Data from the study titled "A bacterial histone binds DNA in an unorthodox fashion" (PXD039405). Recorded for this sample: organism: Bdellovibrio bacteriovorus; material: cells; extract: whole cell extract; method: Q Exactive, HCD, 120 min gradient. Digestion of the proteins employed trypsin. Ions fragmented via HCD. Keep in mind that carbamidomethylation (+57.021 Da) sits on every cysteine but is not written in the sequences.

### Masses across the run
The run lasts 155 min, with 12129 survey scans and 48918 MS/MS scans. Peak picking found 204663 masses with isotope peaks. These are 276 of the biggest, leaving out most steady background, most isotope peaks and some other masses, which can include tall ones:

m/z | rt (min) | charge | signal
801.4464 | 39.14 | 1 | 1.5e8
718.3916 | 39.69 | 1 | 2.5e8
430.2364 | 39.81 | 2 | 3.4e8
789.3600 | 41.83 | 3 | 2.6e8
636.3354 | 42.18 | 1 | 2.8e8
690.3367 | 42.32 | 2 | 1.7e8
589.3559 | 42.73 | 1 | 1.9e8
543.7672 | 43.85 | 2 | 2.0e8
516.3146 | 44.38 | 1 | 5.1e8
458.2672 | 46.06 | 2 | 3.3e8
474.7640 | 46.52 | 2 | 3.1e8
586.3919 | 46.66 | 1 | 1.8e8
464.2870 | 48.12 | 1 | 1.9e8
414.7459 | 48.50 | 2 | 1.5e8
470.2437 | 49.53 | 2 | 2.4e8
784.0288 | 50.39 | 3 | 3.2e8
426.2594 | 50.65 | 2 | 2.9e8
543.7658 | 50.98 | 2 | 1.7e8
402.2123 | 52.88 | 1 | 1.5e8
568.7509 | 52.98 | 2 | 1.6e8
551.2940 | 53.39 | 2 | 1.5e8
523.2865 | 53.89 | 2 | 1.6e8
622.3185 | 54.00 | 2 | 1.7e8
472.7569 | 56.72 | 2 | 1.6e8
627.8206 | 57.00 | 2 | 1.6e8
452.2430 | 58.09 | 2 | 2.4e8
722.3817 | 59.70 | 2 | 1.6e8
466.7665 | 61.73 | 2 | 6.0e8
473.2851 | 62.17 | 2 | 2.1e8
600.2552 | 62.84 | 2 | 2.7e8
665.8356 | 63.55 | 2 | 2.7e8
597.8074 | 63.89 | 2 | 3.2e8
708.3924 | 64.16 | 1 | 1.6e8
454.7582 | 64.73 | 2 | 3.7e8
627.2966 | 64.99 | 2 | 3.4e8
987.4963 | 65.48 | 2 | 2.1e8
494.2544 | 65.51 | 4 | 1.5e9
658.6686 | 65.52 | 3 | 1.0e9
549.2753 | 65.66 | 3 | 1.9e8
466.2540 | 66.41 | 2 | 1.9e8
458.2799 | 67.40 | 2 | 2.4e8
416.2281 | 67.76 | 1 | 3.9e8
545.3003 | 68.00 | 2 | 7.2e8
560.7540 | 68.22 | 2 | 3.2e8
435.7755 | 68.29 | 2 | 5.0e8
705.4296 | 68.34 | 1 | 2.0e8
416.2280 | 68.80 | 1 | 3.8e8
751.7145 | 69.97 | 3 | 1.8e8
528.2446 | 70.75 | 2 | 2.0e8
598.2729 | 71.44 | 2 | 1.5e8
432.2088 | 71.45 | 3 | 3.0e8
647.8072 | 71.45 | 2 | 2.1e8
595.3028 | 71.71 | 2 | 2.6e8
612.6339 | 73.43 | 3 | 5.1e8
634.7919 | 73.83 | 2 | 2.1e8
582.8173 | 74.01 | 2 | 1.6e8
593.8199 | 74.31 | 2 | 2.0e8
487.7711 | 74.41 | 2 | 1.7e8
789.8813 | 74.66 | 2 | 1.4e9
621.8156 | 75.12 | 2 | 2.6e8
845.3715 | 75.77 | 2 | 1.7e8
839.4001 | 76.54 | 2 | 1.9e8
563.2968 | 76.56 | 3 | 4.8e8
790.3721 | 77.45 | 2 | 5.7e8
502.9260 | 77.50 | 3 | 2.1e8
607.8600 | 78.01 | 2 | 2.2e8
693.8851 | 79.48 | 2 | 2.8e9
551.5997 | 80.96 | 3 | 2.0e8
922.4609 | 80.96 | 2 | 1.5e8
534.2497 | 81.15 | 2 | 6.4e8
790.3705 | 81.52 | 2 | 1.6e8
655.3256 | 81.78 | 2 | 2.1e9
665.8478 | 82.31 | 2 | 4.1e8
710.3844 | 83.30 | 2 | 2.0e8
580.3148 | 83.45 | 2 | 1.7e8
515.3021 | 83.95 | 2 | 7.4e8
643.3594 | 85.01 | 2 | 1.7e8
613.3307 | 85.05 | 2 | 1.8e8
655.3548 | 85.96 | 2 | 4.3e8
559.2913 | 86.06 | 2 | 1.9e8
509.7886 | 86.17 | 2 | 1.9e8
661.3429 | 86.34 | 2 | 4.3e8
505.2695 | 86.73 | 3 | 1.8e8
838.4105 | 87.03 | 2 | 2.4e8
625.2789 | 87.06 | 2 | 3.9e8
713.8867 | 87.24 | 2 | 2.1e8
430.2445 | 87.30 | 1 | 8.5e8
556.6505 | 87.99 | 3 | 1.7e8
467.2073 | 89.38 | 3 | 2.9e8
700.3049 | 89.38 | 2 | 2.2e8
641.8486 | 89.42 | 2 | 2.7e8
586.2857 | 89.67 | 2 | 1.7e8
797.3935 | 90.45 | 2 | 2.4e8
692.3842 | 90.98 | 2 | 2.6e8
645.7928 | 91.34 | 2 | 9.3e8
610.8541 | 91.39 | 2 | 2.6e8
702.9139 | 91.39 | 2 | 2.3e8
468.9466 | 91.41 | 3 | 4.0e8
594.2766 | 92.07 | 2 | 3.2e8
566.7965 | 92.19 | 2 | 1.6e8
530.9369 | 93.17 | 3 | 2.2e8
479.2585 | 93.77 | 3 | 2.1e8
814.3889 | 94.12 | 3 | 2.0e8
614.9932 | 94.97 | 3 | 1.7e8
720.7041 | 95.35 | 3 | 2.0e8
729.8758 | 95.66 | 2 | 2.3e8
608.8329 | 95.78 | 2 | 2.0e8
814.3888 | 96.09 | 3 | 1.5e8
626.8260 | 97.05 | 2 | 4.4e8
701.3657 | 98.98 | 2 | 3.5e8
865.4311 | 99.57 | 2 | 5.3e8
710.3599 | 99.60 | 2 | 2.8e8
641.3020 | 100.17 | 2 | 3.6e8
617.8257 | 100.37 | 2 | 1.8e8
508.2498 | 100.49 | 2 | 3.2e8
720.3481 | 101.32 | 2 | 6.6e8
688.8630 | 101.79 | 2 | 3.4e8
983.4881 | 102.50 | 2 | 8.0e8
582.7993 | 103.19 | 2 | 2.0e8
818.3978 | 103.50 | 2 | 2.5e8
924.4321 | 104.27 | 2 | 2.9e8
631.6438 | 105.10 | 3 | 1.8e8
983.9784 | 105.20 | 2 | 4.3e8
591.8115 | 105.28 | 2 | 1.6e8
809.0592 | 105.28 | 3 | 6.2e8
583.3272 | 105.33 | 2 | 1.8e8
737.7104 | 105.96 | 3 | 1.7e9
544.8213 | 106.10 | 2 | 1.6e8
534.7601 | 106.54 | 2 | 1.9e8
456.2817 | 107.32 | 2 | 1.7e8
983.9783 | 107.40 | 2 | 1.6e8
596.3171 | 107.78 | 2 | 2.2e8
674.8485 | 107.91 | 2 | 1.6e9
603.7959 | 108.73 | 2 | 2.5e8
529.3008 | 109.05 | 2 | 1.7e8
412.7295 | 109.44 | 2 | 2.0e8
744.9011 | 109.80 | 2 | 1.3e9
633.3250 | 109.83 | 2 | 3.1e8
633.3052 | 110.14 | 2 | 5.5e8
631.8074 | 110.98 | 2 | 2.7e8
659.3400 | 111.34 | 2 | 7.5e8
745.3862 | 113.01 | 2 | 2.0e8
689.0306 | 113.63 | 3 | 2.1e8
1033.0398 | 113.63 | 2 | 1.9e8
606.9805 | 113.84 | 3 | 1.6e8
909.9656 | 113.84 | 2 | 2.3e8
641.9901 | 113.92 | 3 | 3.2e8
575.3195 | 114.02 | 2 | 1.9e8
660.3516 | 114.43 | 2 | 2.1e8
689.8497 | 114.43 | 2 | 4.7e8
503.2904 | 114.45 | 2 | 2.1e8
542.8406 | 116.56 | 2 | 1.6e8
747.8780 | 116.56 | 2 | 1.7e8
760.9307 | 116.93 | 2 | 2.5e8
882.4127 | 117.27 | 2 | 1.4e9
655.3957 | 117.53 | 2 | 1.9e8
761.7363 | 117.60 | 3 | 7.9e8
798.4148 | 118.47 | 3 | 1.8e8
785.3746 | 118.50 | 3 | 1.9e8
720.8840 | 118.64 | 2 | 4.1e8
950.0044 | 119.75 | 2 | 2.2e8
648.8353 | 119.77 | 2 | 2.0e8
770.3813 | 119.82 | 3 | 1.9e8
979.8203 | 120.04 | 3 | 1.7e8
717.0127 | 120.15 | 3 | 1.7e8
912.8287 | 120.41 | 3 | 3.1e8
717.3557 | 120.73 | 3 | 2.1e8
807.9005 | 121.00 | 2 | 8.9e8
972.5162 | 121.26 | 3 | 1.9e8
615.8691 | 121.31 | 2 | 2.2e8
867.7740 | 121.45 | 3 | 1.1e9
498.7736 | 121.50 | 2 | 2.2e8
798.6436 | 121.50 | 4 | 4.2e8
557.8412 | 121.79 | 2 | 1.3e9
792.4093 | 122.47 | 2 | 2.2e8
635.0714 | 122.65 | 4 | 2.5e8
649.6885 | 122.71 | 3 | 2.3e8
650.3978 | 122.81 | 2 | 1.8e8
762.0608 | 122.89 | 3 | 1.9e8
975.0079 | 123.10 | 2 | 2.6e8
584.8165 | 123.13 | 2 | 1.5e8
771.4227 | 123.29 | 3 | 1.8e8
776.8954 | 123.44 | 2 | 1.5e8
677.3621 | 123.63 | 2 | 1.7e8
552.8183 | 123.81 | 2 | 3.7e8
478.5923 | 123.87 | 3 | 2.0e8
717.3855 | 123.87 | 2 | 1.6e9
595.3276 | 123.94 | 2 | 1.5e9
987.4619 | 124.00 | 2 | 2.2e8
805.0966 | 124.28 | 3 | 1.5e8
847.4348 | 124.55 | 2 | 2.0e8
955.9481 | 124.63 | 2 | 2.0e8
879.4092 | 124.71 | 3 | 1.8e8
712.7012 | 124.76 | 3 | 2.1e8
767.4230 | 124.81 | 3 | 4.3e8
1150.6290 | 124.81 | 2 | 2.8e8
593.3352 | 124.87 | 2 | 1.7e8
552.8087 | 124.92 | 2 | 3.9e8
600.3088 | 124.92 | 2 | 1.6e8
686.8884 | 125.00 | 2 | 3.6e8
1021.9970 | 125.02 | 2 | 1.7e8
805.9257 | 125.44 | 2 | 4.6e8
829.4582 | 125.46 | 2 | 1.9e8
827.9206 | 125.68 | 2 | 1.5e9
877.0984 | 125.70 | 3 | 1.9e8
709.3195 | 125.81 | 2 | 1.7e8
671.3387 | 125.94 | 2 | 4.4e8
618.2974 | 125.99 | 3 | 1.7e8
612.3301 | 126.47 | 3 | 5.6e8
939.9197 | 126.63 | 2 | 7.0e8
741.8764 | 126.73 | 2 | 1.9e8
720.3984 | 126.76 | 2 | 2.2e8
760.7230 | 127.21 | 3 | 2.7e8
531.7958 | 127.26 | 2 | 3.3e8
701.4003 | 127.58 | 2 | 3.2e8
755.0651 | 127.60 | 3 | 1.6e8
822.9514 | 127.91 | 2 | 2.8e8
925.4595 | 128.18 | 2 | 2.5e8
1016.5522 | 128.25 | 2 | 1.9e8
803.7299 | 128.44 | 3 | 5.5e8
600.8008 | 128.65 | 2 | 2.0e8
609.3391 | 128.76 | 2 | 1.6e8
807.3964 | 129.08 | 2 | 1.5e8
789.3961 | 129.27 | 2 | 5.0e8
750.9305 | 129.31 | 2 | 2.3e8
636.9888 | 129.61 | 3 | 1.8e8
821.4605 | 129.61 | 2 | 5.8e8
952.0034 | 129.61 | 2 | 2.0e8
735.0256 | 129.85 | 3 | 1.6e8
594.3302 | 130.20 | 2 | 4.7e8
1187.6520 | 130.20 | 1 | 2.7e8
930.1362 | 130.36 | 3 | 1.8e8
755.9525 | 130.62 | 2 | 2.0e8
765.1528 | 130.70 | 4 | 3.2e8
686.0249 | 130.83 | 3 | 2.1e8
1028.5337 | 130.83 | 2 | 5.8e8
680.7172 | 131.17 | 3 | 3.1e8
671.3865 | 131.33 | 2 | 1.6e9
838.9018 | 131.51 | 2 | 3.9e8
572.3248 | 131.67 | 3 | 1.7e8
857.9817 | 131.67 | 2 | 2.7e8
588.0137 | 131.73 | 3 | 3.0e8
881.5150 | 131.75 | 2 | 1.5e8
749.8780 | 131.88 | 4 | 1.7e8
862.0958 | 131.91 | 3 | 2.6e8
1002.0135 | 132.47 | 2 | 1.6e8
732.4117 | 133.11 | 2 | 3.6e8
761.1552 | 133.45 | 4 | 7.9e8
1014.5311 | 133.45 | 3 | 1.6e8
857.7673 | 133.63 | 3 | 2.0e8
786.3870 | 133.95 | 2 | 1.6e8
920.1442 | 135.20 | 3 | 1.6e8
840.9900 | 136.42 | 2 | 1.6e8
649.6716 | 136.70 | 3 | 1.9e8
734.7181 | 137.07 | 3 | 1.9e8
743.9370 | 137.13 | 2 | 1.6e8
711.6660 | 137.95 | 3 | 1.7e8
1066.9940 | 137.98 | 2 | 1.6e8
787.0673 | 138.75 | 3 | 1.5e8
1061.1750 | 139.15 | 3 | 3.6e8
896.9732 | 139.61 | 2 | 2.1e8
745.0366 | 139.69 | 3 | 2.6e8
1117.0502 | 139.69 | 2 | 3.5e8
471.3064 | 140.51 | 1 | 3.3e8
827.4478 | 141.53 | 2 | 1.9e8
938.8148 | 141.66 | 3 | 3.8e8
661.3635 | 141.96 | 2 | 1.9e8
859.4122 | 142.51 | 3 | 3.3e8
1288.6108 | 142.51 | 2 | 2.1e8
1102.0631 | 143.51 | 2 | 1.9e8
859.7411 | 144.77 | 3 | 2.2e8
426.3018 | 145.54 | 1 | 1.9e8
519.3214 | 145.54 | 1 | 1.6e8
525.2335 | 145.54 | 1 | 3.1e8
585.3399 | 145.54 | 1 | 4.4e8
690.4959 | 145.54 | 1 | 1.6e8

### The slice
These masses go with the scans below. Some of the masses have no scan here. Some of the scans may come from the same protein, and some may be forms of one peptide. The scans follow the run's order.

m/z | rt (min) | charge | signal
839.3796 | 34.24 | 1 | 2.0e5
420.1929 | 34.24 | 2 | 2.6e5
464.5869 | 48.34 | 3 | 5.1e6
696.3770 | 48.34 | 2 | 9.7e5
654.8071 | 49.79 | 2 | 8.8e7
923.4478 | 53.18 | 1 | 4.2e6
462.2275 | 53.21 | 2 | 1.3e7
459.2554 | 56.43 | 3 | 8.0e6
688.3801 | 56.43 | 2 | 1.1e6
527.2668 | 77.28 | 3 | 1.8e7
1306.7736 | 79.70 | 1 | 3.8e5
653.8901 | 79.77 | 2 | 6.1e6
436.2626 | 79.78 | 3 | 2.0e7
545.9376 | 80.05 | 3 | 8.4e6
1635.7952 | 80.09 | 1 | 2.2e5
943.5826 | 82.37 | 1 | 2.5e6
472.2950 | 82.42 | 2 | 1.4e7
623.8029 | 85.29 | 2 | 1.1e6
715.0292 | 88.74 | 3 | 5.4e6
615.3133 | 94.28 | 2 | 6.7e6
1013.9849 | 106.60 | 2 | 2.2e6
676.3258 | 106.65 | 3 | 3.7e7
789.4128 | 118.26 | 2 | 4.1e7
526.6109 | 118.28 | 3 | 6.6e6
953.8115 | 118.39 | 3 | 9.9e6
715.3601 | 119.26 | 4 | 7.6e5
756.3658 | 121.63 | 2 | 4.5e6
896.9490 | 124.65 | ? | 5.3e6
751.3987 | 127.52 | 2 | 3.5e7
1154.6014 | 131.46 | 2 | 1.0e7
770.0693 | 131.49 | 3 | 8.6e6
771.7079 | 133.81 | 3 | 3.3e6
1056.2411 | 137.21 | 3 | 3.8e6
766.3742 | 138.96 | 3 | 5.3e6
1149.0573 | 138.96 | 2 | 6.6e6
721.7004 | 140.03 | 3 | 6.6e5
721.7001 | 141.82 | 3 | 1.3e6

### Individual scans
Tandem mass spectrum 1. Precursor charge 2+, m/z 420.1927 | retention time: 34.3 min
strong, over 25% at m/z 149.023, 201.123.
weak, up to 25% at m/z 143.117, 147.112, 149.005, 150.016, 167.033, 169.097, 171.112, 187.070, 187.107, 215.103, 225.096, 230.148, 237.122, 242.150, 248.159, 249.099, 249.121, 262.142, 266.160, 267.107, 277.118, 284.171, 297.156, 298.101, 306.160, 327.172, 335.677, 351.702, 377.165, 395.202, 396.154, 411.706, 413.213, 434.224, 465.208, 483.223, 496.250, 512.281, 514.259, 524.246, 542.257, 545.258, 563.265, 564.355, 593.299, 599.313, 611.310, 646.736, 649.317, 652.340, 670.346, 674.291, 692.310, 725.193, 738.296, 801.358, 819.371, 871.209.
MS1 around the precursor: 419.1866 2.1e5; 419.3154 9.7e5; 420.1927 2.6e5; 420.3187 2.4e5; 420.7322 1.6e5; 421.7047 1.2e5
Explained peaks:
y1: 147.112
y2: 248.159
y4: 434.224
y5: 563.265
y6: 692.310
b2: 277.118
y2-H2O: 230.148
y5-H2O: 545.258
y6-H2O: 674.291
a2: 249.121
Proposed peptide: FEEGETK [0.98]
Source protein: Phosphoglycerate kinase (pgk, P62410)
Probable second peptide in the scan: GIASVEHK (2+), giving b2 171.112, b3 242.150, y2 284.171, y3 413.213, y4 512.281, y5 599.313, y6 670.346

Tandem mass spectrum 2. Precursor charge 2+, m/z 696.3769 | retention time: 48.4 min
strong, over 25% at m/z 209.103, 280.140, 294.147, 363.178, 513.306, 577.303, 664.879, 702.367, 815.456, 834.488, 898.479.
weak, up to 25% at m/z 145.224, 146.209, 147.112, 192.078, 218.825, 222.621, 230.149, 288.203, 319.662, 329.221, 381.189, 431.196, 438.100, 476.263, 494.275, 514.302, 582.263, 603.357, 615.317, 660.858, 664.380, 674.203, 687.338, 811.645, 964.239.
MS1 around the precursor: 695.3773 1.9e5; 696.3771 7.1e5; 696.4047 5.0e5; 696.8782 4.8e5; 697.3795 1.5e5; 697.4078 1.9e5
Explained peaks:
y1: 147.112
y2: 294.147
y5: 577.303
y8: 898.479
y12^2: 660.858
b2: 209.103
b3: 280.140
b4: 381.189
b5: 494.275
b7: 702.367
b8: 815.456
y2-CH4SO: 230.149
y3-CH4SO: 329.221
y5-CH4SO: 513.306
y8-CH4SO: 834.488
b4-H2O: 363.178
b5-H2O: 476.263
prec-CH4SO^2: 664.380
internal PSVM[Oxidation]: 431.196
Proposed peptide: AHATIHALPSVM[Oxidation]K [0.99]
Source protein: Phosphoglycerate kinase (pgk, P62410)

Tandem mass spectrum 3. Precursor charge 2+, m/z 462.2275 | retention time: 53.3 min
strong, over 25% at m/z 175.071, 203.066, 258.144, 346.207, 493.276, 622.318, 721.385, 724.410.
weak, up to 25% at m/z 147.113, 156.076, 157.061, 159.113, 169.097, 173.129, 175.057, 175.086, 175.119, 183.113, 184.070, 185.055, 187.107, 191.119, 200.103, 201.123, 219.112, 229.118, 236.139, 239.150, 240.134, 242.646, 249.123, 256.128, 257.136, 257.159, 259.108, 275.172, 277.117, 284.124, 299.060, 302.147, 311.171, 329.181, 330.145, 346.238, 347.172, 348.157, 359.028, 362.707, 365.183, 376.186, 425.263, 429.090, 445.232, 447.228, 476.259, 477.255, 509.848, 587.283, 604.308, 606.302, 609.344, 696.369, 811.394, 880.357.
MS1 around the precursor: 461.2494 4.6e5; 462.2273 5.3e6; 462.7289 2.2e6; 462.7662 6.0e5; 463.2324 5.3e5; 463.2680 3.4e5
Explained peaks:
y1: 147.113
y2: 275.172
y3: 346.207
y4: 493.276
y5: 622.318
y6: 721.385
b2: 203.066
y2-H2O: 257.159
y2-NH3: 258.144
y3-NH3: 329.181
y5-H2O: 604.308
b2-H2O: 185.055
b3-H2O: 284.124
a2: 175.071
internal SV-CO: 159.113
internal SV-H2O: 169.097
internal SV: 187.107
internal FA-CO: 191.119
internal AQ: 200.103
internal VE-CO: 201.123
internal FA: 219.112
internal VE: 229.118
internal EF-CO: 249.123
internal EF-H2O: 259.108
internal EF: 277.117
internal EFA-H2O: 330.145
internal FAQ: 347.172
internal EFA: 348.157
internal VEF: 376.186
Proposed peptide: DSVEFAQK [0.99]
Source protein: Phosphoglycerate kinase (pgk, P62410)

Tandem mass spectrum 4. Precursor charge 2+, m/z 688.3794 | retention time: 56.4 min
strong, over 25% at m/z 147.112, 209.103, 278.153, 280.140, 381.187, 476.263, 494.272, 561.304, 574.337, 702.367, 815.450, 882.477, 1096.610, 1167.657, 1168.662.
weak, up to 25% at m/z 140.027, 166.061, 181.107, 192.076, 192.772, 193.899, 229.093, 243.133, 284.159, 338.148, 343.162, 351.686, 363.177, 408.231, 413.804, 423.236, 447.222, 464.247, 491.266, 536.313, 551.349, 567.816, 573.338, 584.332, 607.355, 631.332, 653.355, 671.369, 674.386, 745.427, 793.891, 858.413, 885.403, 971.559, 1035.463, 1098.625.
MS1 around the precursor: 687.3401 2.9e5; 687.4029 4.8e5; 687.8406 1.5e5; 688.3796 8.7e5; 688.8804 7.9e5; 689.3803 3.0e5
Relative to scan 2, the neutral mass is about 15.99 Da lighter. Recurring here: that scan's b2, b3, b4, b5, b7, b8 and y1. Shifted by that mass: scan 2's y2 to 278.153, y5 to 561.304, y8 to 882.477.
Explained peaks:
y1: 147.112
y2: 278.153
y4: 464.247
y5: 561.304
y6: 674.386
y7: 745.427
y8: 882.477
y10: 1096.610
y11: 1167.657
y11^2: 584.332
b2: 209.103
b3: 280.140
b4: 381.187
b5: 494.272
b6: 631.332
b7: 702.367
b7^2: 351.686
b8: 815.450
b8^2: 408.231
y4-NH3: 447.222
b4-H2O: 363.177
b5-H2O: 476.263
b10-H2O^2: 491.266
a2: 181.107
internal PSV: 284.159
internal HATI: 423.236
y11 isotope: 1168.662
Proposed peptide: AHATIHALPSVMK [0.99]
Source protein: Phosphoglycerate kinase (pgk, P62410)

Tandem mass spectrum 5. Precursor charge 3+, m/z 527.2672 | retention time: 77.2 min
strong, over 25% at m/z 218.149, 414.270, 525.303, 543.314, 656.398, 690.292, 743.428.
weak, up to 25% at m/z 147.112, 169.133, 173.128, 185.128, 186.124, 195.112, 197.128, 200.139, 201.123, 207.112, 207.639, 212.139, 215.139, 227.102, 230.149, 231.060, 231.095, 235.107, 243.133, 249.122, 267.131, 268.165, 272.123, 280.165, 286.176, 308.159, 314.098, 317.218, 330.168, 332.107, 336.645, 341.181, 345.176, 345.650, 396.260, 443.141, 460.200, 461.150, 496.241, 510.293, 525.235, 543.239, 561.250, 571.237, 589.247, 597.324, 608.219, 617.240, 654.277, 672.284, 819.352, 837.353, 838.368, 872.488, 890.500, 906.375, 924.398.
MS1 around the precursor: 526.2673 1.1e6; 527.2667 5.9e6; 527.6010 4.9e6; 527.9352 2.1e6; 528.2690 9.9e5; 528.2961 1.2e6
Explained peaks:
y1: 147.112
y2: 218.149
y3: 317.218
y4: 414.270
y4^2: 207.639
y5: 543.314
y6: 656.398
y7: 743.428
y8: 890.500
b2: 230.149
b3: 345.176
b4: 460.200
b5: 561.250
b6: 690.292
b6^2: 345.650
b7: 837.353
b8: 924.398
y2-H2O: 200.139
y2-NH3: 201.123
y4-H2O: 396.260
y5-H2O: 525.303
y8-H2O: 872.488
b2-H2O: 212.139
b5-H2O: 543.239
b5-H2O^2: 272.123
b6-H2O: 672.284
b6-H2O^2: 336.645
b7-H2O: 819.352
b8-H2O: 906.375
internal PV-CO: 169.133
internal PV: 197.128
internal FS-CO: 207.112
internal LE-CO: 215.139
internal EP: 227.102
internal DD: 231.060
internal TE: 231.095
internal FS: 235.107
internal LE: 243.133
internal PVA: 268.165
internal DDT-H2O: 314.098
internal SLE: 330.168
internal DDT: 332.107
internal DDTE: 461.150
Proposed peptide: TKDDTEFSLEPVAK [0.99]
Source protein: Phosphoglycerate kinase (pgk, P62410)

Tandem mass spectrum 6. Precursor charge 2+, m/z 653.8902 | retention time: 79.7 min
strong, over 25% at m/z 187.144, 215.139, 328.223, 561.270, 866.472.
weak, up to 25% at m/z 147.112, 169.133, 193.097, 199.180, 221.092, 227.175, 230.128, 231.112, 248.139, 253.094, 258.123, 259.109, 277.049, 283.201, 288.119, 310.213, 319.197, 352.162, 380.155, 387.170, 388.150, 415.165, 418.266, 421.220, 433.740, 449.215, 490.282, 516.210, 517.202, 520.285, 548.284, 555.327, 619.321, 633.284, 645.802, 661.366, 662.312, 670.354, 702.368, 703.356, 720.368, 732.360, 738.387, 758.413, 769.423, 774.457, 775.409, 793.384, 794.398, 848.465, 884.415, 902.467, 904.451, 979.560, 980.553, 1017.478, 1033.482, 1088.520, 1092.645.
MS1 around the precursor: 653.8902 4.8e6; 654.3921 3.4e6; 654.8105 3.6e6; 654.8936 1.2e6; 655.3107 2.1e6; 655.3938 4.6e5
Explained peaks:
y1: 147.112
y3: 319.197
y4: 418.266
y5: 555.327
y6: 670.354
y7: 769.423
y8: 866.472
y8^2: 433.740
y9: 979.560
y9^2: 490.282
y10: 1092.645
b2: 215.139
b3: 328.223
y8-H2O: 848.465
b3-H2O: 310.213
a2: 187.144
internal IL-CO: 199.180
internal IL: 227.175
internal DH: 253.094
internal VDH: 352.162
internal PVDH: 449.215
internal PVDHV: 548.284
internal PVDHVA: 619.321
Proposed peptide: TILLPVDHVATK [0.99]
Source protein: Phosphoglycerate kinase (pgk, P62410)

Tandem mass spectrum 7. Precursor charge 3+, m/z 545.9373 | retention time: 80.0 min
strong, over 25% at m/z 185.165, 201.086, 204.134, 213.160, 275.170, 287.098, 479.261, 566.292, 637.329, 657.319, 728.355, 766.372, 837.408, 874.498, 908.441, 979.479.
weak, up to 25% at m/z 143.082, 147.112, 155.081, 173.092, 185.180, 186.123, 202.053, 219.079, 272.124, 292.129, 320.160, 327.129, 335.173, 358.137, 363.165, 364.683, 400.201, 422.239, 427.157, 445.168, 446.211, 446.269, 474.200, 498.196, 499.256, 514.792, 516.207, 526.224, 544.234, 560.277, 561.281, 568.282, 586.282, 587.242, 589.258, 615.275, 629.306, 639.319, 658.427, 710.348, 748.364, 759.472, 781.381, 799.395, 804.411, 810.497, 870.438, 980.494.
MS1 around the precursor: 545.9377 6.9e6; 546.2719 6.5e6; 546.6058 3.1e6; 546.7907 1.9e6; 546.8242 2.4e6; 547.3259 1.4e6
Explained peaks:
y1: 147.112
y2: 204.134
y3: 275.170
y4: 422.239
y5: 479.261
y6: 566.292
y7: 637.329
y8: 766.372
y9: 837.408
y10: 908.441
y11: 979.479
b2: 213.160
b7: 586.282
b8: 657.319
b9: 728.355
b10: 799.395
y2-H2O: 186.123
y8-H2O: 748.364
y10-NH3^2: 446.211
y13-H2O^2: 560.277
b9-H2O: 710.348
b10-H2O: 781.381
a2: 185.165
internal AA: 143.082
internal AE-CO: 173.092
internal AE: 201.086
internal AAE: 272.124
internal GGGD: 287.098
internal SGF: 292.129
internal ASGF: 363.165
Proposed peptide: IVGGGDSAAAAEASGFAGK [0.99]
Source protein: Phosphoglycerate kinase (pgk, P62410)

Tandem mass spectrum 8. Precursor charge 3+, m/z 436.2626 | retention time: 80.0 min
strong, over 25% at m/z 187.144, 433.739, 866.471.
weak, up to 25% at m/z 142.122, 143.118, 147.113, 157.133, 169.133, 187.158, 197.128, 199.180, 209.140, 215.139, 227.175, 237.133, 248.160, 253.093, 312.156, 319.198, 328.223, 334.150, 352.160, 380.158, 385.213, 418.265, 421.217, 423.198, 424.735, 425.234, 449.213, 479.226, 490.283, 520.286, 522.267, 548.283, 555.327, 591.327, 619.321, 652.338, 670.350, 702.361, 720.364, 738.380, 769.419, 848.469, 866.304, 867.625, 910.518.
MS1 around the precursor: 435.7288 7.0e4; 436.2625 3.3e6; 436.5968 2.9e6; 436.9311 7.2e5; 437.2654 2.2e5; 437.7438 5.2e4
The same neutral mass as scan 6, in a different charge state and at about the same time. The peaks in common include that scan's y3, y4, y5, y6, y7, y8, y8^2 and y9^2.
Explained peaks:
y1: 147.113
y2: 248.160
y3: 319.198
y4: 418.265
y5: 555.327
y6: 670.350
y7: 769.419
y7^2: 385.213
y8: 866.471
y8^2: 433.739
y9^2: 490.283
b2: 215.139
b3: 328.223
y6-H2O: 652.338
y8-H2O: 848.469
y8-H2O^2: 424.735
b2-H2O: 197.128
a2: 187.144
internal IL-CO: 199.180
internal HV-CO: 209.140
internal IL: 227.175
internal HV: 237.133
internal DH: 253.093
internal PVD: 312.156
internal VDH: 352.160
internal DHVA: 423.198
internal PVDH: 449.213
internal PVDHV: 548.283
internal PVDHVA: 619.321
y8-H2O^2 isotope: 425.234
Proposed peptide: TILLPVDHVATK [0.99]
Source protein: Phosphoglycerate kinase (pgk, P62410)

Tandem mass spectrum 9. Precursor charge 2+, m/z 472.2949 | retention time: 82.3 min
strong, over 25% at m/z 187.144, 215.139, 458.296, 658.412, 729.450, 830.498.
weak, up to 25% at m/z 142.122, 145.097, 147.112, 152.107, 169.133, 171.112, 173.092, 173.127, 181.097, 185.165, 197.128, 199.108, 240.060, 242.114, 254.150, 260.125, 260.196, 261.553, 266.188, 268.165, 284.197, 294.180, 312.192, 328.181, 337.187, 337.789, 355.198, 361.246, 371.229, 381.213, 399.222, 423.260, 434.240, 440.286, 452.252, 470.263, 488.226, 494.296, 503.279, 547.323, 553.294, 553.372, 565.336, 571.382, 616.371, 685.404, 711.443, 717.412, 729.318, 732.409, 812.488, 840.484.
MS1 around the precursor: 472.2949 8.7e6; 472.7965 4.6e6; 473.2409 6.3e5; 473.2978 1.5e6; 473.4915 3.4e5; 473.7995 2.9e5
Explained peaks:
y1: 147.112
y2: 260.196
y3: 361.246
y4: 458.296
y5: 571.382
y6: 658.412
y7: 729.450
y8: 830.498
b2: 215.139
y4-H2O: 440.286
y5-H2O: 553.372
y7-H2O: 711.443
y8-H2O: 812.488
b2-H2O: 197.128
b3-H2O: 268.165
b4-H2O: 355.198
b6-H2O: 565.336
a2: 187.144
internal TA-CO: 145.097
internal PT-CO: 171.112
internal TA: 173.092
internal PT-H2O: 181.097
internal PT: 199.108
internal TAS-H2O: 242.114
internal TAS: 260.125
internal LPT-H2O: 294.180
internal LPT: 312.192
internal SLPT: 399.222
Proposed peptide: ITASLPTIK [0.99]
Source protein: Phosphoglycerate kinase (pgk, P62410)

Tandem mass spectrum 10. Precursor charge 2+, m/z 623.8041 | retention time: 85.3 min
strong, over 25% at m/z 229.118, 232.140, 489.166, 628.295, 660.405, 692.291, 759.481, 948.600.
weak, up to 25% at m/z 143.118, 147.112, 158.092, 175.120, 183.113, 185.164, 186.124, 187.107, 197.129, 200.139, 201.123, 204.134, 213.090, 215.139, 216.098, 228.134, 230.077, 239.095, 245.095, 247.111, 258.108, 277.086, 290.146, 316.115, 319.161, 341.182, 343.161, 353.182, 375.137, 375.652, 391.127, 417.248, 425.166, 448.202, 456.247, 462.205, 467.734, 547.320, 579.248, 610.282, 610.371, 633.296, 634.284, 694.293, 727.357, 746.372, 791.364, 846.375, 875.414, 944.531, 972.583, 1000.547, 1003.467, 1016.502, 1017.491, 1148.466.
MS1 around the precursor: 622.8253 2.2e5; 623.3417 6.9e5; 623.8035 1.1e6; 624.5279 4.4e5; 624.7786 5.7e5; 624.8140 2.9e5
Explained peaks:
y1: 147.112
y2: 204.134
y3: 319.161
y4: 448.202
y6: 692.291
y7: 791.364
b2: 229.118
b4: 456.247
y2-H2O: 186.124
y2-NH3: 187.107
y6-CH4SO: 628.295
y7-CH4SO: 727.357
a2: 201.123
internal DLN: 343.161
internal PM[Oxidation]ED: 489.166
Proposed peptide: LDLNVPM[Oxidation]EDGK [0.99]
Source protein: Phosphoglycerate kinase (pgk, P62410) (or a close relative)

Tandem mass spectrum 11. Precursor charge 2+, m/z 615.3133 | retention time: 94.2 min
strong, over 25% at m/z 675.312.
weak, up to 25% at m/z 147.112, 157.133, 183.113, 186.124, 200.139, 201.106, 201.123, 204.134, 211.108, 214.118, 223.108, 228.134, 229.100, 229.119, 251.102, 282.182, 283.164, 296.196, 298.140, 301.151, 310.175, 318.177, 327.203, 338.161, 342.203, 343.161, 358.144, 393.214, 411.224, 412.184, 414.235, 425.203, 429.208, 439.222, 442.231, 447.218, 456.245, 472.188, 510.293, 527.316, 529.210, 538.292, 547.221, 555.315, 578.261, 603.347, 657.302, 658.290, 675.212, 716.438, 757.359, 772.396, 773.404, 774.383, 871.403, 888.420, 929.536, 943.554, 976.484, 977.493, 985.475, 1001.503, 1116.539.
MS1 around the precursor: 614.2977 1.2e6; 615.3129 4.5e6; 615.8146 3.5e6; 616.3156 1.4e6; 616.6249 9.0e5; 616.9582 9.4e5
Explained peaks:
y1: 147.112
y2: 204.134
y3: 318.177
y4: 447.218
y5: 578.261
y6: 675.312
y6^2: 338.161
y7: 774.383
y8: 888.420
y9: 1001.503
y10: 1116.539
b2: 229.119
b3: 342.203
b4: 456.245
b5: 555.315
y2-H2O: 186.124
y3-NH3: 301.151
y4-H2O: 429.208
y6-H2O: 657.302
y6-NH3: 658.290
y7-NH3: 757.359
y8-NH3: 871.403
b2-H2O: 211.108
b4-NH3: 439.222
b5-NH3: 538.292
a2: 201.123
a5: 527.316
internal LN-CO: 200.139
internal PM-CO: 201.106
internal NV: 214.118
internal LN: 228.134
internal PM: 229.100
internal LNV: 327.203
internal DLN: 343.161
internal PME: 358.144
internal DLNV: 442.231
internal PMEN: 472.188
internal PMENG: 529.210
Proposed peptide: LDLNVPMENGK [0.99]
Source protein: Phosphoglycerate kinase (pgk, P62410)

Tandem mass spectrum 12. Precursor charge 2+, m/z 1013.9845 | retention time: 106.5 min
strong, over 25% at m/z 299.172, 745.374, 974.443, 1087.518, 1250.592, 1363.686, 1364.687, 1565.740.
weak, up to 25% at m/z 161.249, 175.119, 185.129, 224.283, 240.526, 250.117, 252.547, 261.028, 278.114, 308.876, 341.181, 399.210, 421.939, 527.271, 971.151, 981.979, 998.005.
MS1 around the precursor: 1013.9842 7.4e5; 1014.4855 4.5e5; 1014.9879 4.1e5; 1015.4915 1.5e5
Explained peaks:
y1: 175.119
y3: 399.210
y5: 527.271
y7: 745.374
y9: 974.443
y10: 1087.518
y11: 1250.592
y12: 1363.686
y14: 1565.740
b2: 185.129
b3: 299.172
internal NY-CO: 250.117
internal NY: 278.114
y12 isotope: 1364.687
Proposed peptide: IANYSDIYINDAFGASHR [0.99]
Source protein: Phosphoglycerate kinase (pgk, P62410)

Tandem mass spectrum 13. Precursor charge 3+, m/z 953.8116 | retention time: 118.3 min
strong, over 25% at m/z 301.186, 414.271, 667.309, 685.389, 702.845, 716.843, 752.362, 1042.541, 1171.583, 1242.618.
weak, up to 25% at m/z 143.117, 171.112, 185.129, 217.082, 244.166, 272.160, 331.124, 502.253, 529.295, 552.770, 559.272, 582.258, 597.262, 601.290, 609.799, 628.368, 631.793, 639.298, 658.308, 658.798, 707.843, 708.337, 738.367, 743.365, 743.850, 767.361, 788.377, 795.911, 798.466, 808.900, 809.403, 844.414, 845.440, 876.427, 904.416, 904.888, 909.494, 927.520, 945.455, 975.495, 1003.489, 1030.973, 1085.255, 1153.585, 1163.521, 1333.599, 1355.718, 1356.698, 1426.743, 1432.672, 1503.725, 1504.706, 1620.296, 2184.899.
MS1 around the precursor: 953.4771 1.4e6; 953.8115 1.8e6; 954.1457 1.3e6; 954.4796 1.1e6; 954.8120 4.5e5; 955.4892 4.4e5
Explained peaks:
y2: 244.166
y3: 301.186
y4: 414.271
y5: 529.295
y6: 628.368
y7: 685.389
y8: 798.466
y9: 927.520
y10: 1042.541
y11: 1171.583
y12: 1242.618
y13: 1355.718
y14: 1426.743
b2: 171.112
b3: 272.160
b6: 559.272
b8: 767.361
b9: 904.416
b10: 1003.489
b10^2: 502.253
b11^2: 552.770
b12^2: 609.799
b13: 1333.599
b13^2: 667.309
b14: 1432.672
b14^2: 716.843
b15: 1503.725
b15^2: 752.362
b16^2: 808.900
b17^2: 844.414
b20^2: 1030.973
y9-H2O: 909.494
y11-H2O: 1153.585
b12-NH3^2: 601.290
b13-H2O^2: 658.308
b13-NH3^2: 658.798
b14-H2O^2: 707.843
b14-NH3^2: 708.337
b15-H2O^2: 743.365
b15-NH3^2: 743.850
a2: 143.117
a9: 876.427
a10: 975.495
internal AI: 185.129
internal TD: 217.082
internal TND: 331.124
b16^2 isotope: 809.403
Proposed peptide: GITDTAHAHVTNDVAIAEDELGVDIGPK at M+1 [0.99]
Source protein: Phosphoglycerate kinase (pgk, P62410)

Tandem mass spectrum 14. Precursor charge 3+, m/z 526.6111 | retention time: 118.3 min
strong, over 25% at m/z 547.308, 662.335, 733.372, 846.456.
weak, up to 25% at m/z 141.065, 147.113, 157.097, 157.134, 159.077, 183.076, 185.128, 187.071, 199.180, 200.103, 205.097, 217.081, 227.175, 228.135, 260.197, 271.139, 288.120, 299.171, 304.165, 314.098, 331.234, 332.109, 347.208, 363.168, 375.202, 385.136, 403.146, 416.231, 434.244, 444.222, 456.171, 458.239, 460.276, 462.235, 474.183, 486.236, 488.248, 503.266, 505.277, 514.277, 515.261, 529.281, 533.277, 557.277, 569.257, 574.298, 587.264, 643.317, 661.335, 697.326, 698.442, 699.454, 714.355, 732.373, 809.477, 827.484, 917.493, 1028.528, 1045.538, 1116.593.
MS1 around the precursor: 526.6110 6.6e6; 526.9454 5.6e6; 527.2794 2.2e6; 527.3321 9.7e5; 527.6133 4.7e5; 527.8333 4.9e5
Explained peaks:
y1: 147.113
y2: 260.197
y3: 331.234
y4: 460.276
y5: 547.308
y6: 662.335
y7: 733.372
y8: 846.456
y9: 917.493
y11: 1116.593
b2: 159.077
b4: 363.168
b5: 462.235
b6: 533.277
b7: 661.335
b8: 732.373
y10-NH3: 1028.528
y10-H2O^2: 514.277
b2-H2O: 141.065
b5-H2O: 444.222
b6-H2O: 515.261
b7-H2O: 643.317
b8-H2O: 714.355
a6: 505.277
internal GV: 157.097
internal AI-CO: 157.134
internal AI: 185.128
internal AD: 187.071
internal AQ: 200.103
internal FG: 205.097
internal SE: 217.081
internal GVA: 228.135
internal AQA: 271.139
internal SEA: 288.120
internal VAQ: 299.171
internal FGV: 304.165
internal DSE-H2O: 314.098
internal DSE: 332.109
internal FGVA: 375.202
internal ADSE: 403.146
Proposed peptide: GTFGVAQAIADSEAIK [0.99]
Source protein: Phosphoglycerate kinase (pgk, P62410)

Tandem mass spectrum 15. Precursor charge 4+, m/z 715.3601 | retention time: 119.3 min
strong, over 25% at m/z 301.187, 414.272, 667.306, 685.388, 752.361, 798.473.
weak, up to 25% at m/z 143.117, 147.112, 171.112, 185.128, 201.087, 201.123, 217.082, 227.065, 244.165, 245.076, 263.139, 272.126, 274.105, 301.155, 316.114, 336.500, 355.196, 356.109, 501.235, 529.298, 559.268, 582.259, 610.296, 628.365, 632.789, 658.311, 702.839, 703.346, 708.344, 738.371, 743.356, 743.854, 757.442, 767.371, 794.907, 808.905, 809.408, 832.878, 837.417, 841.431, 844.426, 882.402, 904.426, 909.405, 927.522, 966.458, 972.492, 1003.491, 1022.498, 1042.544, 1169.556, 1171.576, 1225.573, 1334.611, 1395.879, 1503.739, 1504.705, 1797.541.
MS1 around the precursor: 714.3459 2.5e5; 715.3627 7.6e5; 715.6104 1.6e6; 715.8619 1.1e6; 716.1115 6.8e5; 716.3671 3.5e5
Explained peaks:
y1: 147.112
y2: 244.165
y3: 301.187
y4: 414.272
y5: 529.298
y6: 628.365
y7: 685.388
y8: 798.473
y9: 927.522
y10: 1042.544
y11: 1171.576
b2: 171.112
b6: 559.268
b8: 767.371
b9: 904.426
b10: 1003.491
b13^2: 667.306
b15: 1503.739
b15^2: 752.361
b16^2: 808.905
b17^2: 844.426
b19^2: 966.458
y12-NH3: 1225.573
b13-H2O^2: 658.311
b14-NH3^2: 708.344
b15-H2O^2: 743.356
b15-NH3^2: 743.854
a2: 143.117
internal AI: 185.128
internal AE: 201.087
internal VT: 201.123
internal TD: 217.082
internal ED-H2O: 227.065
internal ED: 245.076
internal GVD: 272.126
internal AED: 316.114
b16^2 isotope: 809.408
Proposed peptide: GITDTAHAHVTNDVAIAEDELGVDIGPK [0.99]
Source protein: Phosphoglycerate kinase (pgk, P62410)

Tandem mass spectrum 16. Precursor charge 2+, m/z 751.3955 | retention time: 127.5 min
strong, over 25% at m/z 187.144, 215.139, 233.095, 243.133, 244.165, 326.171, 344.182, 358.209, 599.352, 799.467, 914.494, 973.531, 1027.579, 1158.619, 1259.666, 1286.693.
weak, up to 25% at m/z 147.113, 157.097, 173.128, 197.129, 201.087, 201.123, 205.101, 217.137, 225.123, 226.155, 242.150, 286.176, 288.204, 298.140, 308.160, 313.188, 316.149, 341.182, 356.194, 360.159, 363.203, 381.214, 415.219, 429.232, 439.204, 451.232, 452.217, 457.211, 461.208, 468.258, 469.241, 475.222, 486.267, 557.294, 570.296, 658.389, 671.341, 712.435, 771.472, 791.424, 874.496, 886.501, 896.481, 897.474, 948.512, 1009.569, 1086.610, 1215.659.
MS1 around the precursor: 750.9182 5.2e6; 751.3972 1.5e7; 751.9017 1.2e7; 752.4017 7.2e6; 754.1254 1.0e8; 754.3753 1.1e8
Explained peaks:
y1: 147.113
y2: 244.165
y3: 358.209
y4: 486.267
y5: 599.352
y6: 712.435
y7: 799.467
y8: 914.494
y9: 1027.579
y10: 1158.619
y11: 1259.666
b2: 243.133
b3: 344.182
b4: 475.222
y2-H2O: 226.155
y3-NH3: 341.182
y4-H2O: 468.258
y4-NH3: 469.241
y8-H2O: 896.481
y8-NH3: 897.474
y9-H2O: 1009.569
b2-H2O: 225.123
b3-H2O: 326.171
b4-H2O: 457.211
b5-H2O: 570.296
a2: 215.139
internal SL-CO: 173.128
internal SL: 201.123
internal TM-CO: 205.101
internal TM: 233.095
internal LQ: 242.150
internal LDS-H2O: 298.140
internal LDS: 316.149
internal LQN: 356.194
internal MLD: 360.159
internal LDSL: 429.232
internal TMLD: 461.208
Proposed peptide: EITMLDSLLQNPK [0.90]
Source protein: Phosphoglycerate kinase (pgk, P62410)

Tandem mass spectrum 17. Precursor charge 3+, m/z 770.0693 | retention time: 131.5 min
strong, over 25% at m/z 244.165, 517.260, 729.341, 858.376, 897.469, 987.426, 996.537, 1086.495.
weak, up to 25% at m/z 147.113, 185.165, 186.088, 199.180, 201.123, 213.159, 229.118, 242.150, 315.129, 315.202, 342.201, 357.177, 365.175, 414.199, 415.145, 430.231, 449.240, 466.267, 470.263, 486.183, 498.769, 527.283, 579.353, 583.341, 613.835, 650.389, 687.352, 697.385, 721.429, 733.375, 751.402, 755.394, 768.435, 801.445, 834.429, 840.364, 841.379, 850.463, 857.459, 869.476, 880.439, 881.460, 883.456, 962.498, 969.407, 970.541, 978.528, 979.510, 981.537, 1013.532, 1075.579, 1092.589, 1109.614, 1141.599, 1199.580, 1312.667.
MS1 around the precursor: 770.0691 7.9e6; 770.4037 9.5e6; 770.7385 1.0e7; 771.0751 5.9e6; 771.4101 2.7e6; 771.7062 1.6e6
Explained peaks:
y1: 147.113
y2: 244.165
y3: 315.202
y4: 430.231
y5: 517.260
y7: 729.341
y7^2: 365.175
y8: 858.376
y9: 987.426
y10: 1086.495
y11: 1199.580
y12: 1312.667
b2: 242.150
b3: 357.177
b4: 470.263
b5: 583.341
b6: 697.385
b8: 897.469
b9: 996.537
b10: 1109.614
y9-H2O: 969.407
b7-NH3: 751.402
b8-NH3: 880.439
b9-H2O: 978.528
b9-NH3: 979.510
b10-NH3: 1092.589
a8: 869.476
internal VI-CO: 185.165
internal NA: 186.088
internal DL-CO: 201.123
internal VI: 213.159
internal DL: 229.118
internal NAE: 315.129
internal DLL: 342.201
internal NAEV: 414.199
internal PDSD: 415.145
internal PDSDA: 486.183
Proposed peptide: LQDLLNAEVILVEEPDSDAPK [0.99]
Source protein: Phosphoglycerate kinase (pgk, P62410)

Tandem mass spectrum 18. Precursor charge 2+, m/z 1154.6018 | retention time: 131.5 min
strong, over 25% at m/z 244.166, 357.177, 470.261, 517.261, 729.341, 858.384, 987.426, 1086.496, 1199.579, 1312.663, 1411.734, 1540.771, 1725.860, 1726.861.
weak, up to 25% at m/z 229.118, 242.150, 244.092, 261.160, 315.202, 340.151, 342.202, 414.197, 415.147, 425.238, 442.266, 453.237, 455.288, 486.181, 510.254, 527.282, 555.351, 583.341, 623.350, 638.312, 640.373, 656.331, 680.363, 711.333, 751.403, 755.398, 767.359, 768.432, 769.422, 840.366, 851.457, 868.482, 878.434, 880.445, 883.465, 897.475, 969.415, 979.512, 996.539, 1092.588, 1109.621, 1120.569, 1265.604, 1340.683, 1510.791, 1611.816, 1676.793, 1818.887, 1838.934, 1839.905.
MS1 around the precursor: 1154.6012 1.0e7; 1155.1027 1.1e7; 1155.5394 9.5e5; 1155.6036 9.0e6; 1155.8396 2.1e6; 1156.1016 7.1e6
Same neutral mass as scan 17, at another charge and at about the same time. The peaks in common include that scan's y3, y5, y7, y8, y9, y10, y11 and y12.
Explained peaks:
y2: 244.166
y3: 315.202
y5: 517.261
y7: 729.341
y8: 858.384
y9: 987.426
y10: 1086.496
y11: 1199.579
y12: 1312.663
y13: 1411.734
y14: 1540.771
y15: 1611.816
y16: 1725.860
y17: 1838.934
b2: 242.150
b3: 357.177
b4: 470.261
b5: 583.341
b7: 768.432
b8: 897.475
b9: 996.539
b10: 1109.621
y7-H2O: 711.333
y8-H2O: 840.366
y9-H2O: 969.415
b3-NH3: 340.151
b4-NH3: 453.237
b6-NH3: 680.363
b7-NH3: 751.403
b8-NH3: 880.445
b9-NH3: 979.512
b10-NH3: 1092.588
a4: 442.266
a5: 555.351
internal DL: 229.118
internal QD: 244.092
internal DLL: 342.202
internal NAEV: 414.197
internal PDSD: 415.147
internal EVIL: 455.288
internal PDSDA: 486.181
y16 isotope: 1726.861
Proposed peptide: LQDLLNAEVILVEEPDSDAPK [0.99]
Source protein: Phosphoglycerate kinase (pgk, P62410)

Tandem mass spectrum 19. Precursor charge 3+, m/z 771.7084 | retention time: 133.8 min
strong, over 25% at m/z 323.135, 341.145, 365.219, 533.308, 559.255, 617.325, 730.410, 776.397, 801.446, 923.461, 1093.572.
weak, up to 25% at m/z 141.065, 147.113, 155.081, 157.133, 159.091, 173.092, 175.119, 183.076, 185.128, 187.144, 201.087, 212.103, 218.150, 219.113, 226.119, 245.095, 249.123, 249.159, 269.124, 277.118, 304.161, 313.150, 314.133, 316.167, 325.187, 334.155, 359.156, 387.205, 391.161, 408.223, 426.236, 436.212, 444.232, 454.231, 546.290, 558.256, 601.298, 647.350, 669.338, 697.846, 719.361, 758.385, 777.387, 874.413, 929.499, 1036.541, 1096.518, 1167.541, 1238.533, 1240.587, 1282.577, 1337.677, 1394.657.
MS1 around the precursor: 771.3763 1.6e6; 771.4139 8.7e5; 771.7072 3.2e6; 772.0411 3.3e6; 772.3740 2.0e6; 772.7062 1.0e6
Explained peaks:
y1: 147.113
y2: 218.150
y3: 365.219
y5: 533.308
y6: 647.350
y7: 776.397
y8: 923.461
y9: 1036.541
y10: 1093.572
y11: 1240.587
y12: 1337.677
y12^2: 669.338
y13: 1394.657
y13^2: 697.846
b2: 201.087
b4: 359.156
y7-H2O: 758.385
b2-H2O: 183.076
b4-H2O: 341.145
b5-H2O: 454.231
b6-H2O: 601.298
a2: 173.092
internal GP: 155.081
internal NP: 212.103
internal AF: 219.113
internal PM[Oxidation]: 245.095
internal FE-CO: 249.123
internal NGP: 269.124
internal FE: 277.118
internal PAF: 316.167
internal FW: 334.155
internal PAFA: 387.205
internal FEN: 391.161
W immonium: 159.091
Proposed peptide: EAGTIFWNGPM[Oxidation]GIFENPAFAK [0.99]
Source protein: Phosphoglycerate kinase (pgk, P62410)

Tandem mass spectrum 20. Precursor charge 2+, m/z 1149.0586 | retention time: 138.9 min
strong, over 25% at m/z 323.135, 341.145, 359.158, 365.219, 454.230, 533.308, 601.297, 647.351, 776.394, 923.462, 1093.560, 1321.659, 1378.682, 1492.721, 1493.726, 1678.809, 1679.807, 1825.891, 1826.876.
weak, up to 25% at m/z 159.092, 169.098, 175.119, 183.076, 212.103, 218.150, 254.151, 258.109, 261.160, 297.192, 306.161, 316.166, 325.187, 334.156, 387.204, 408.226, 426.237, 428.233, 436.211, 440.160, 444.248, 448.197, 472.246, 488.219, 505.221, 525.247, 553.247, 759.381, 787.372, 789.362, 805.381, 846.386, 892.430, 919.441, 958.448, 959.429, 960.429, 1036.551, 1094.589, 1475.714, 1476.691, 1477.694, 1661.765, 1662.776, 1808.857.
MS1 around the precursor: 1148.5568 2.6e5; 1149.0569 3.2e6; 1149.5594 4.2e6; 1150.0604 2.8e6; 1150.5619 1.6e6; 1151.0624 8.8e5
Relative to scan 19, this peptide measures about 16.00 Da lighter. Recurring here: that scan's y2, y3, y5, y6, y7, y8, y9 and y10. Shifted by that mass: scan 19's y12 to 1321.659, y13 to 1378.682.
Explained peaks:
y2: 218.150
y3: 365.219
y5: 533.308
y6: 647.351
y7: 776.394
y8: 923.462
y9: 1036.551
y10: 1093.560
y12: 1321.659
y13: 1378.682
y14: 1492.721
y15: 1678.809
y16: 1825.891
b3: 258.109
b4: 359.158
b5: 472.246
b7: 805.381
b8: 919.441
y14-NH3: 1475.714
y15-NH3: 1661.765
y16-NH3: 1808.857
b2-H2O: 183.076
b4-H2O: 341.145
b5-H2O: 454.230
b6-H2O: 601.297
b7-H2O: 787.372
b9-H2O: 958.448
b9-NH3: 959.429
a5: 444.248
internal PA: 169.098
internal NP: 212.103
internal IF: 261.160
internal FW-CO: 306.161
internal PAF: 316.166
internal FW: 334.156
internal PAFA: 387.204
internal FWN: 448.197
internal FWNG: 505.221
W immonium: 159.092
b9-NH3 isotope: 960.429
y14 isotope: 1493.726
y15-NH3 isotope: 1662.776
y15 isotope: 1679.807
Proposed peptide: EAGTIFWNGPMGIFENPAFAK [0.99]
Source protein: Phosphoglycerate kinase (pgk, P62410)

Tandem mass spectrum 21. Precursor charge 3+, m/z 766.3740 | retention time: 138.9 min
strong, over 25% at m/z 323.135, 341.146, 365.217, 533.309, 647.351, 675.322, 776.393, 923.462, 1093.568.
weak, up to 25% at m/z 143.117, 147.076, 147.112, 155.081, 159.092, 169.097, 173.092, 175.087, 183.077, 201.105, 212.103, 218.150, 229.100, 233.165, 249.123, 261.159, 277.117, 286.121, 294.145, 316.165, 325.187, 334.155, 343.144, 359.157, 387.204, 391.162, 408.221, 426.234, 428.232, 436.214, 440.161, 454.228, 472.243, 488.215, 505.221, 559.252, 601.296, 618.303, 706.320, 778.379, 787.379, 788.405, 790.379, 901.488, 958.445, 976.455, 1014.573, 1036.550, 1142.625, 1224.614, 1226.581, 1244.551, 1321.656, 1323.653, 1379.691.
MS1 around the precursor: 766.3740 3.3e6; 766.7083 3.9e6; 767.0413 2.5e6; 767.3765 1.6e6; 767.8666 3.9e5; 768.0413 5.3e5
The same neutral mass as scan 20, at another charge and at about the same time. The peaks in common include that scan's y3, y5, y6, y7, y8, y9, y10 and y12.
Explained peaks:
y1: 147.112
y2: 218.150
y3: 365.217
y5: 533.309
y6: 647.351
y7: 776.393
y8: 923.462
y9: 1036.550
y10: 1093.568
y11: 1224.614
y12: 1321.656
b4: 359.157
b5: 472.243
b9: 976.455
b2-H2O: 183.077
b4-H2O: 341.146
b5-H2O: 454.228
b6-H2O: 601.296
b7-H2O: 787.379
b9-H2O: 958.445
b12-NH3: 1244.551
a2: 173.092
internal GP: 155.081
internal PA: 169.097
internal PM-CO: 201.105
internal NP: 212.103
internal PM: 229.100
internal IF-CO: 233.165
internal FE-CO: 249.123
internal IF: 261.159
internal FE: 277.117
internal GPM: 286.121
internal PAF: 316.165
internal FW: 334.155
internal GPMG: 343.144
internal PAFA: 387.204
internal FEN: 391.162
internal FENP: 488.215
internal FWNG: 505.221
W immonium: 159.092
Proposed peptide: EAGTIFWNGPMGIFENPAFAK [0.99]
Source protein: Phosphoglycerate kinase (pgk, P62410)

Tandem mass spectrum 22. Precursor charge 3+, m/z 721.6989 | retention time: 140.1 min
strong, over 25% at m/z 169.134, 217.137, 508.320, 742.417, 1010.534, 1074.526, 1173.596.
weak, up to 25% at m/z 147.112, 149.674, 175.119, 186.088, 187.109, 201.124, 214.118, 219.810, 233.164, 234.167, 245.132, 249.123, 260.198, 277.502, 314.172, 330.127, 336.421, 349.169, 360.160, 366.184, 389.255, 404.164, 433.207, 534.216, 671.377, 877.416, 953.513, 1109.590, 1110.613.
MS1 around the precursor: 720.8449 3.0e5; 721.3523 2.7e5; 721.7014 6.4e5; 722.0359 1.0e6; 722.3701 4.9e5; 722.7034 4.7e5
Explained peaks:
y1: 147.112
y2: 260.198
y4: 508.320
y5: 671.377
y6: 742.417
y10: 1074.526
y11: 1173.596
b2: 245.132
b3: 360.160
b8: 877.416
y3-H2O: 389.255
y9-CH4SO: 953.513
y10-CH4SO: 1010.534
a2: 217.137
internal GGA: 186.088
internal VGG: 214.118
internal TF: 249.123
internal DVV: 314.172
internal DGFI: 433.207
Proposed peptide: LMDVVDGFIVGGAM[Oxidation]AYTFLK [0.99]
Source protein: Phosphoglycerate kinase (pgk, P62410)

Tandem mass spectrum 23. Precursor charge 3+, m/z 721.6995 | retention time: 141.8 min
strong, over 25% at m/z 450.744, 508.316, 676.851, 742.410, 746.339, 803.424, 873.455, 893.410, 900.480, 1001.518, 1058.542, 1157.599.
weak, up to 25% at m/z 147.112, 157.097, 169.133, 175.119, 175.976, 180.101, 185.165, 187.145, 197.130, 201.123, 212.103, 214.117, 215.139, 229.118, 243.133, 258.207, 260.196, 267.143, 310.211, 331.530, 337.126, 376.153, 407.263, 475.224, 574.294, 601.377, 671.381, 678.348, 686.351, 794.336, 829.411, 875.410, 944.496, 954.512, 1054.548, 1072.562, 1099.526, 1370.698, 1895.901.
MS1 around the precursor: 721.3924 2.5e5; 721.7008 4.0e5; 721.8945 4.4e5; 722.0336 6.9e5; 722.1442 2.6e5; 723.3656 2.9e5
The same precursor as scan 22, but 2 min later. A modification may sit on another residue here, which would move the fragments between the two sites. Shared peaks include scan 22's y1, y2, y4, y5 and y6.
Explained peaks:
y1: 147.112
y2: 260.196
y3: 407.263
y4: 508.316
y5: 671.381
y6: 742.410
y7: 873.455
y8: 944.496
y9: 1001.518
y10: 1058.542
y11: 1157.599
b3: 376.153
b4: 475.224
b5: 574.294
b7: 746.339
b8: 893.410
b2-CH4SO: 197.130
b8-CH4SO: 829.411
b8-H2O: 875.410
internal VG: 157.097
internal VGG: 214.117
Proposed peptide: LM[Oxidation]DVVDGFIVGGAMAYTFLK [0.99]
Source protein: Phosphoglycerate kinase (pgk, P62410)
Probable second peptide in the scan: ASAVENLREEVTAILTLATPSDEVVVR (4+), giving y1 175.119, y7 803.424, y8 900.480, y10 1072.562, b13 1370.698

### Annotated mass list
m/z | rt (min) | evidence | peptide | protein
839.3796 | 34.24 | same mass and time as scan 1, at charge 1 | FEEGETK | pgk
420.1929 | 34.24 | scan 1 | FEEGETK | pgk
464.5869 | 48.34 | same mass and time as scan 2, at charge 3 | AHATIHALPSVM[Oxidation]K | pgk
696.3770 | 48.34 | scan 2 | AHATIHALPSVM[Oxidation]K | pgk
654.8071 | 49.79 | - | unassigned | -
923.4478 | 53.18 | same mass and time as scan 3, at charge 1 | DSVEFAQK | pgk
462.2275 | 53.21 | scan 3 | DSVEFAQK | pgk
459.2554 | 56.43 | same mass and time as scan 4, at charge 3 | AHATIHALPSVMK | pgk
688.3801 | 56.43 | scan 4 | AHATIHALPSVMK | pgk
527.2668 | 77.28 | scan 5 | TKDDTEFSLEPVAK | pgk
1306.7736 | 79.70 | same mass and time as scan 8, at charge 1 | TILLPVDHVATK | pgk
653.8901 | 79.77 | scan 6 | TILLPVDHVATK | pgk
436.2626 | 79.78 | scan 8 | TILLPVDHVATK | pgk
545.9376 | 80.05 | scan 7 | IVGGGDSAAAAEASGFAGK | pgk
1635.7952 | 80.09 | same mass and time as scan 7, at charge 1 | IVGGGDSAAAAEASGFAGK | pgk
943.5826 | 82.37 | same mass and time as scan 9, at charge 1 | ITASLPTIK | pgk
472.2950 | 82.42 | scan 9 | ITASLPTIK | pgk
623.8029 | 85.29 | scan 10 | LDLNVPM[Oxidation]EDGK | pgk (or a close relative)
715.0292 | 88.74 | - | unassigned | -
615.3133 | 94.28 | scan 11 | LDLNVPMENGK | pgk
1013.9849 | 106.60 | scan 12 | IANYSDIYINDAFGASHR | pgk
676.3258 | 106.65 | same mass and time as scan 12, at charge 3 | IANYSDIYINDAFGASHR | pgk
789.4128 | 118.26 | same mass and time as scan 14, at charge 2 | GTFGVAQAIADSEAIK | pgk
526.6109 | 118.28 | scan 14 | GTFGVAQAIADSEAIK | pgk
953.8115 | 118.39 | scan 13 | GITDTAHAHVTNDVAIAEDELGVDIGPK at M+1 | pgk
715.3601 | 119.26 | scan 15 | GITDTAHAHVTNDVAIAEDELGVDIGPK | pgk
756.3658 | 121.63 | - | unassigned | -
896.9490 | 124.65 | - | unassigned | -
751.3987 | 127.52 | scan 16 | EITMLDSLLQNPK | pgk
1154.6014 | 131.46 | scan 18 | LQDLLNAEVILVEEPDSDAPK | pgk
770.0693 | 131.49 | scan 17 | LQDLLNAEVILVEEPDSDAPK | pgk
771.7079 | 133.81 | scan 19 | EAGTIFWNGPM[Oxidation]GIFENPAFAK | pgk
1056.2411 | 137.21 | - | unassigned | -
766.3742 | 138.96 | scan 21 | EAGTIFWNGPMGIFENPAFAK | pgk
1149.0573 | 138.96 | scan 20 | EAGTIFWNGPMGIFENPAFAK | pgk
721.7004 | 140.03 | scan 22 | LMDVVDGFIVGGAM[Oxidation]AYTFLK | pgk
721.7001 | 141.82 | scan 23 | LM[Oxidation]DVVDGFIVGGAMAYTFLK | pgk

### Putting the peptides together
- Scans 1, 2, 3, 4, 5, 6, 7, 8, 9, 10, 11, 12, 13, 14, 15, 16, 17, 18, 19, 20, 21, 22 and 23: 16 peptides of Phosphoglycerate kinase (pgk, P62410). These scans cover residues 25-35, 42-50, 70-83, 85-105, 124-169, 180-192, 214-233, 265-304 and 315-370 of its 401 residues. 1 of the peptides could also come from a close relative.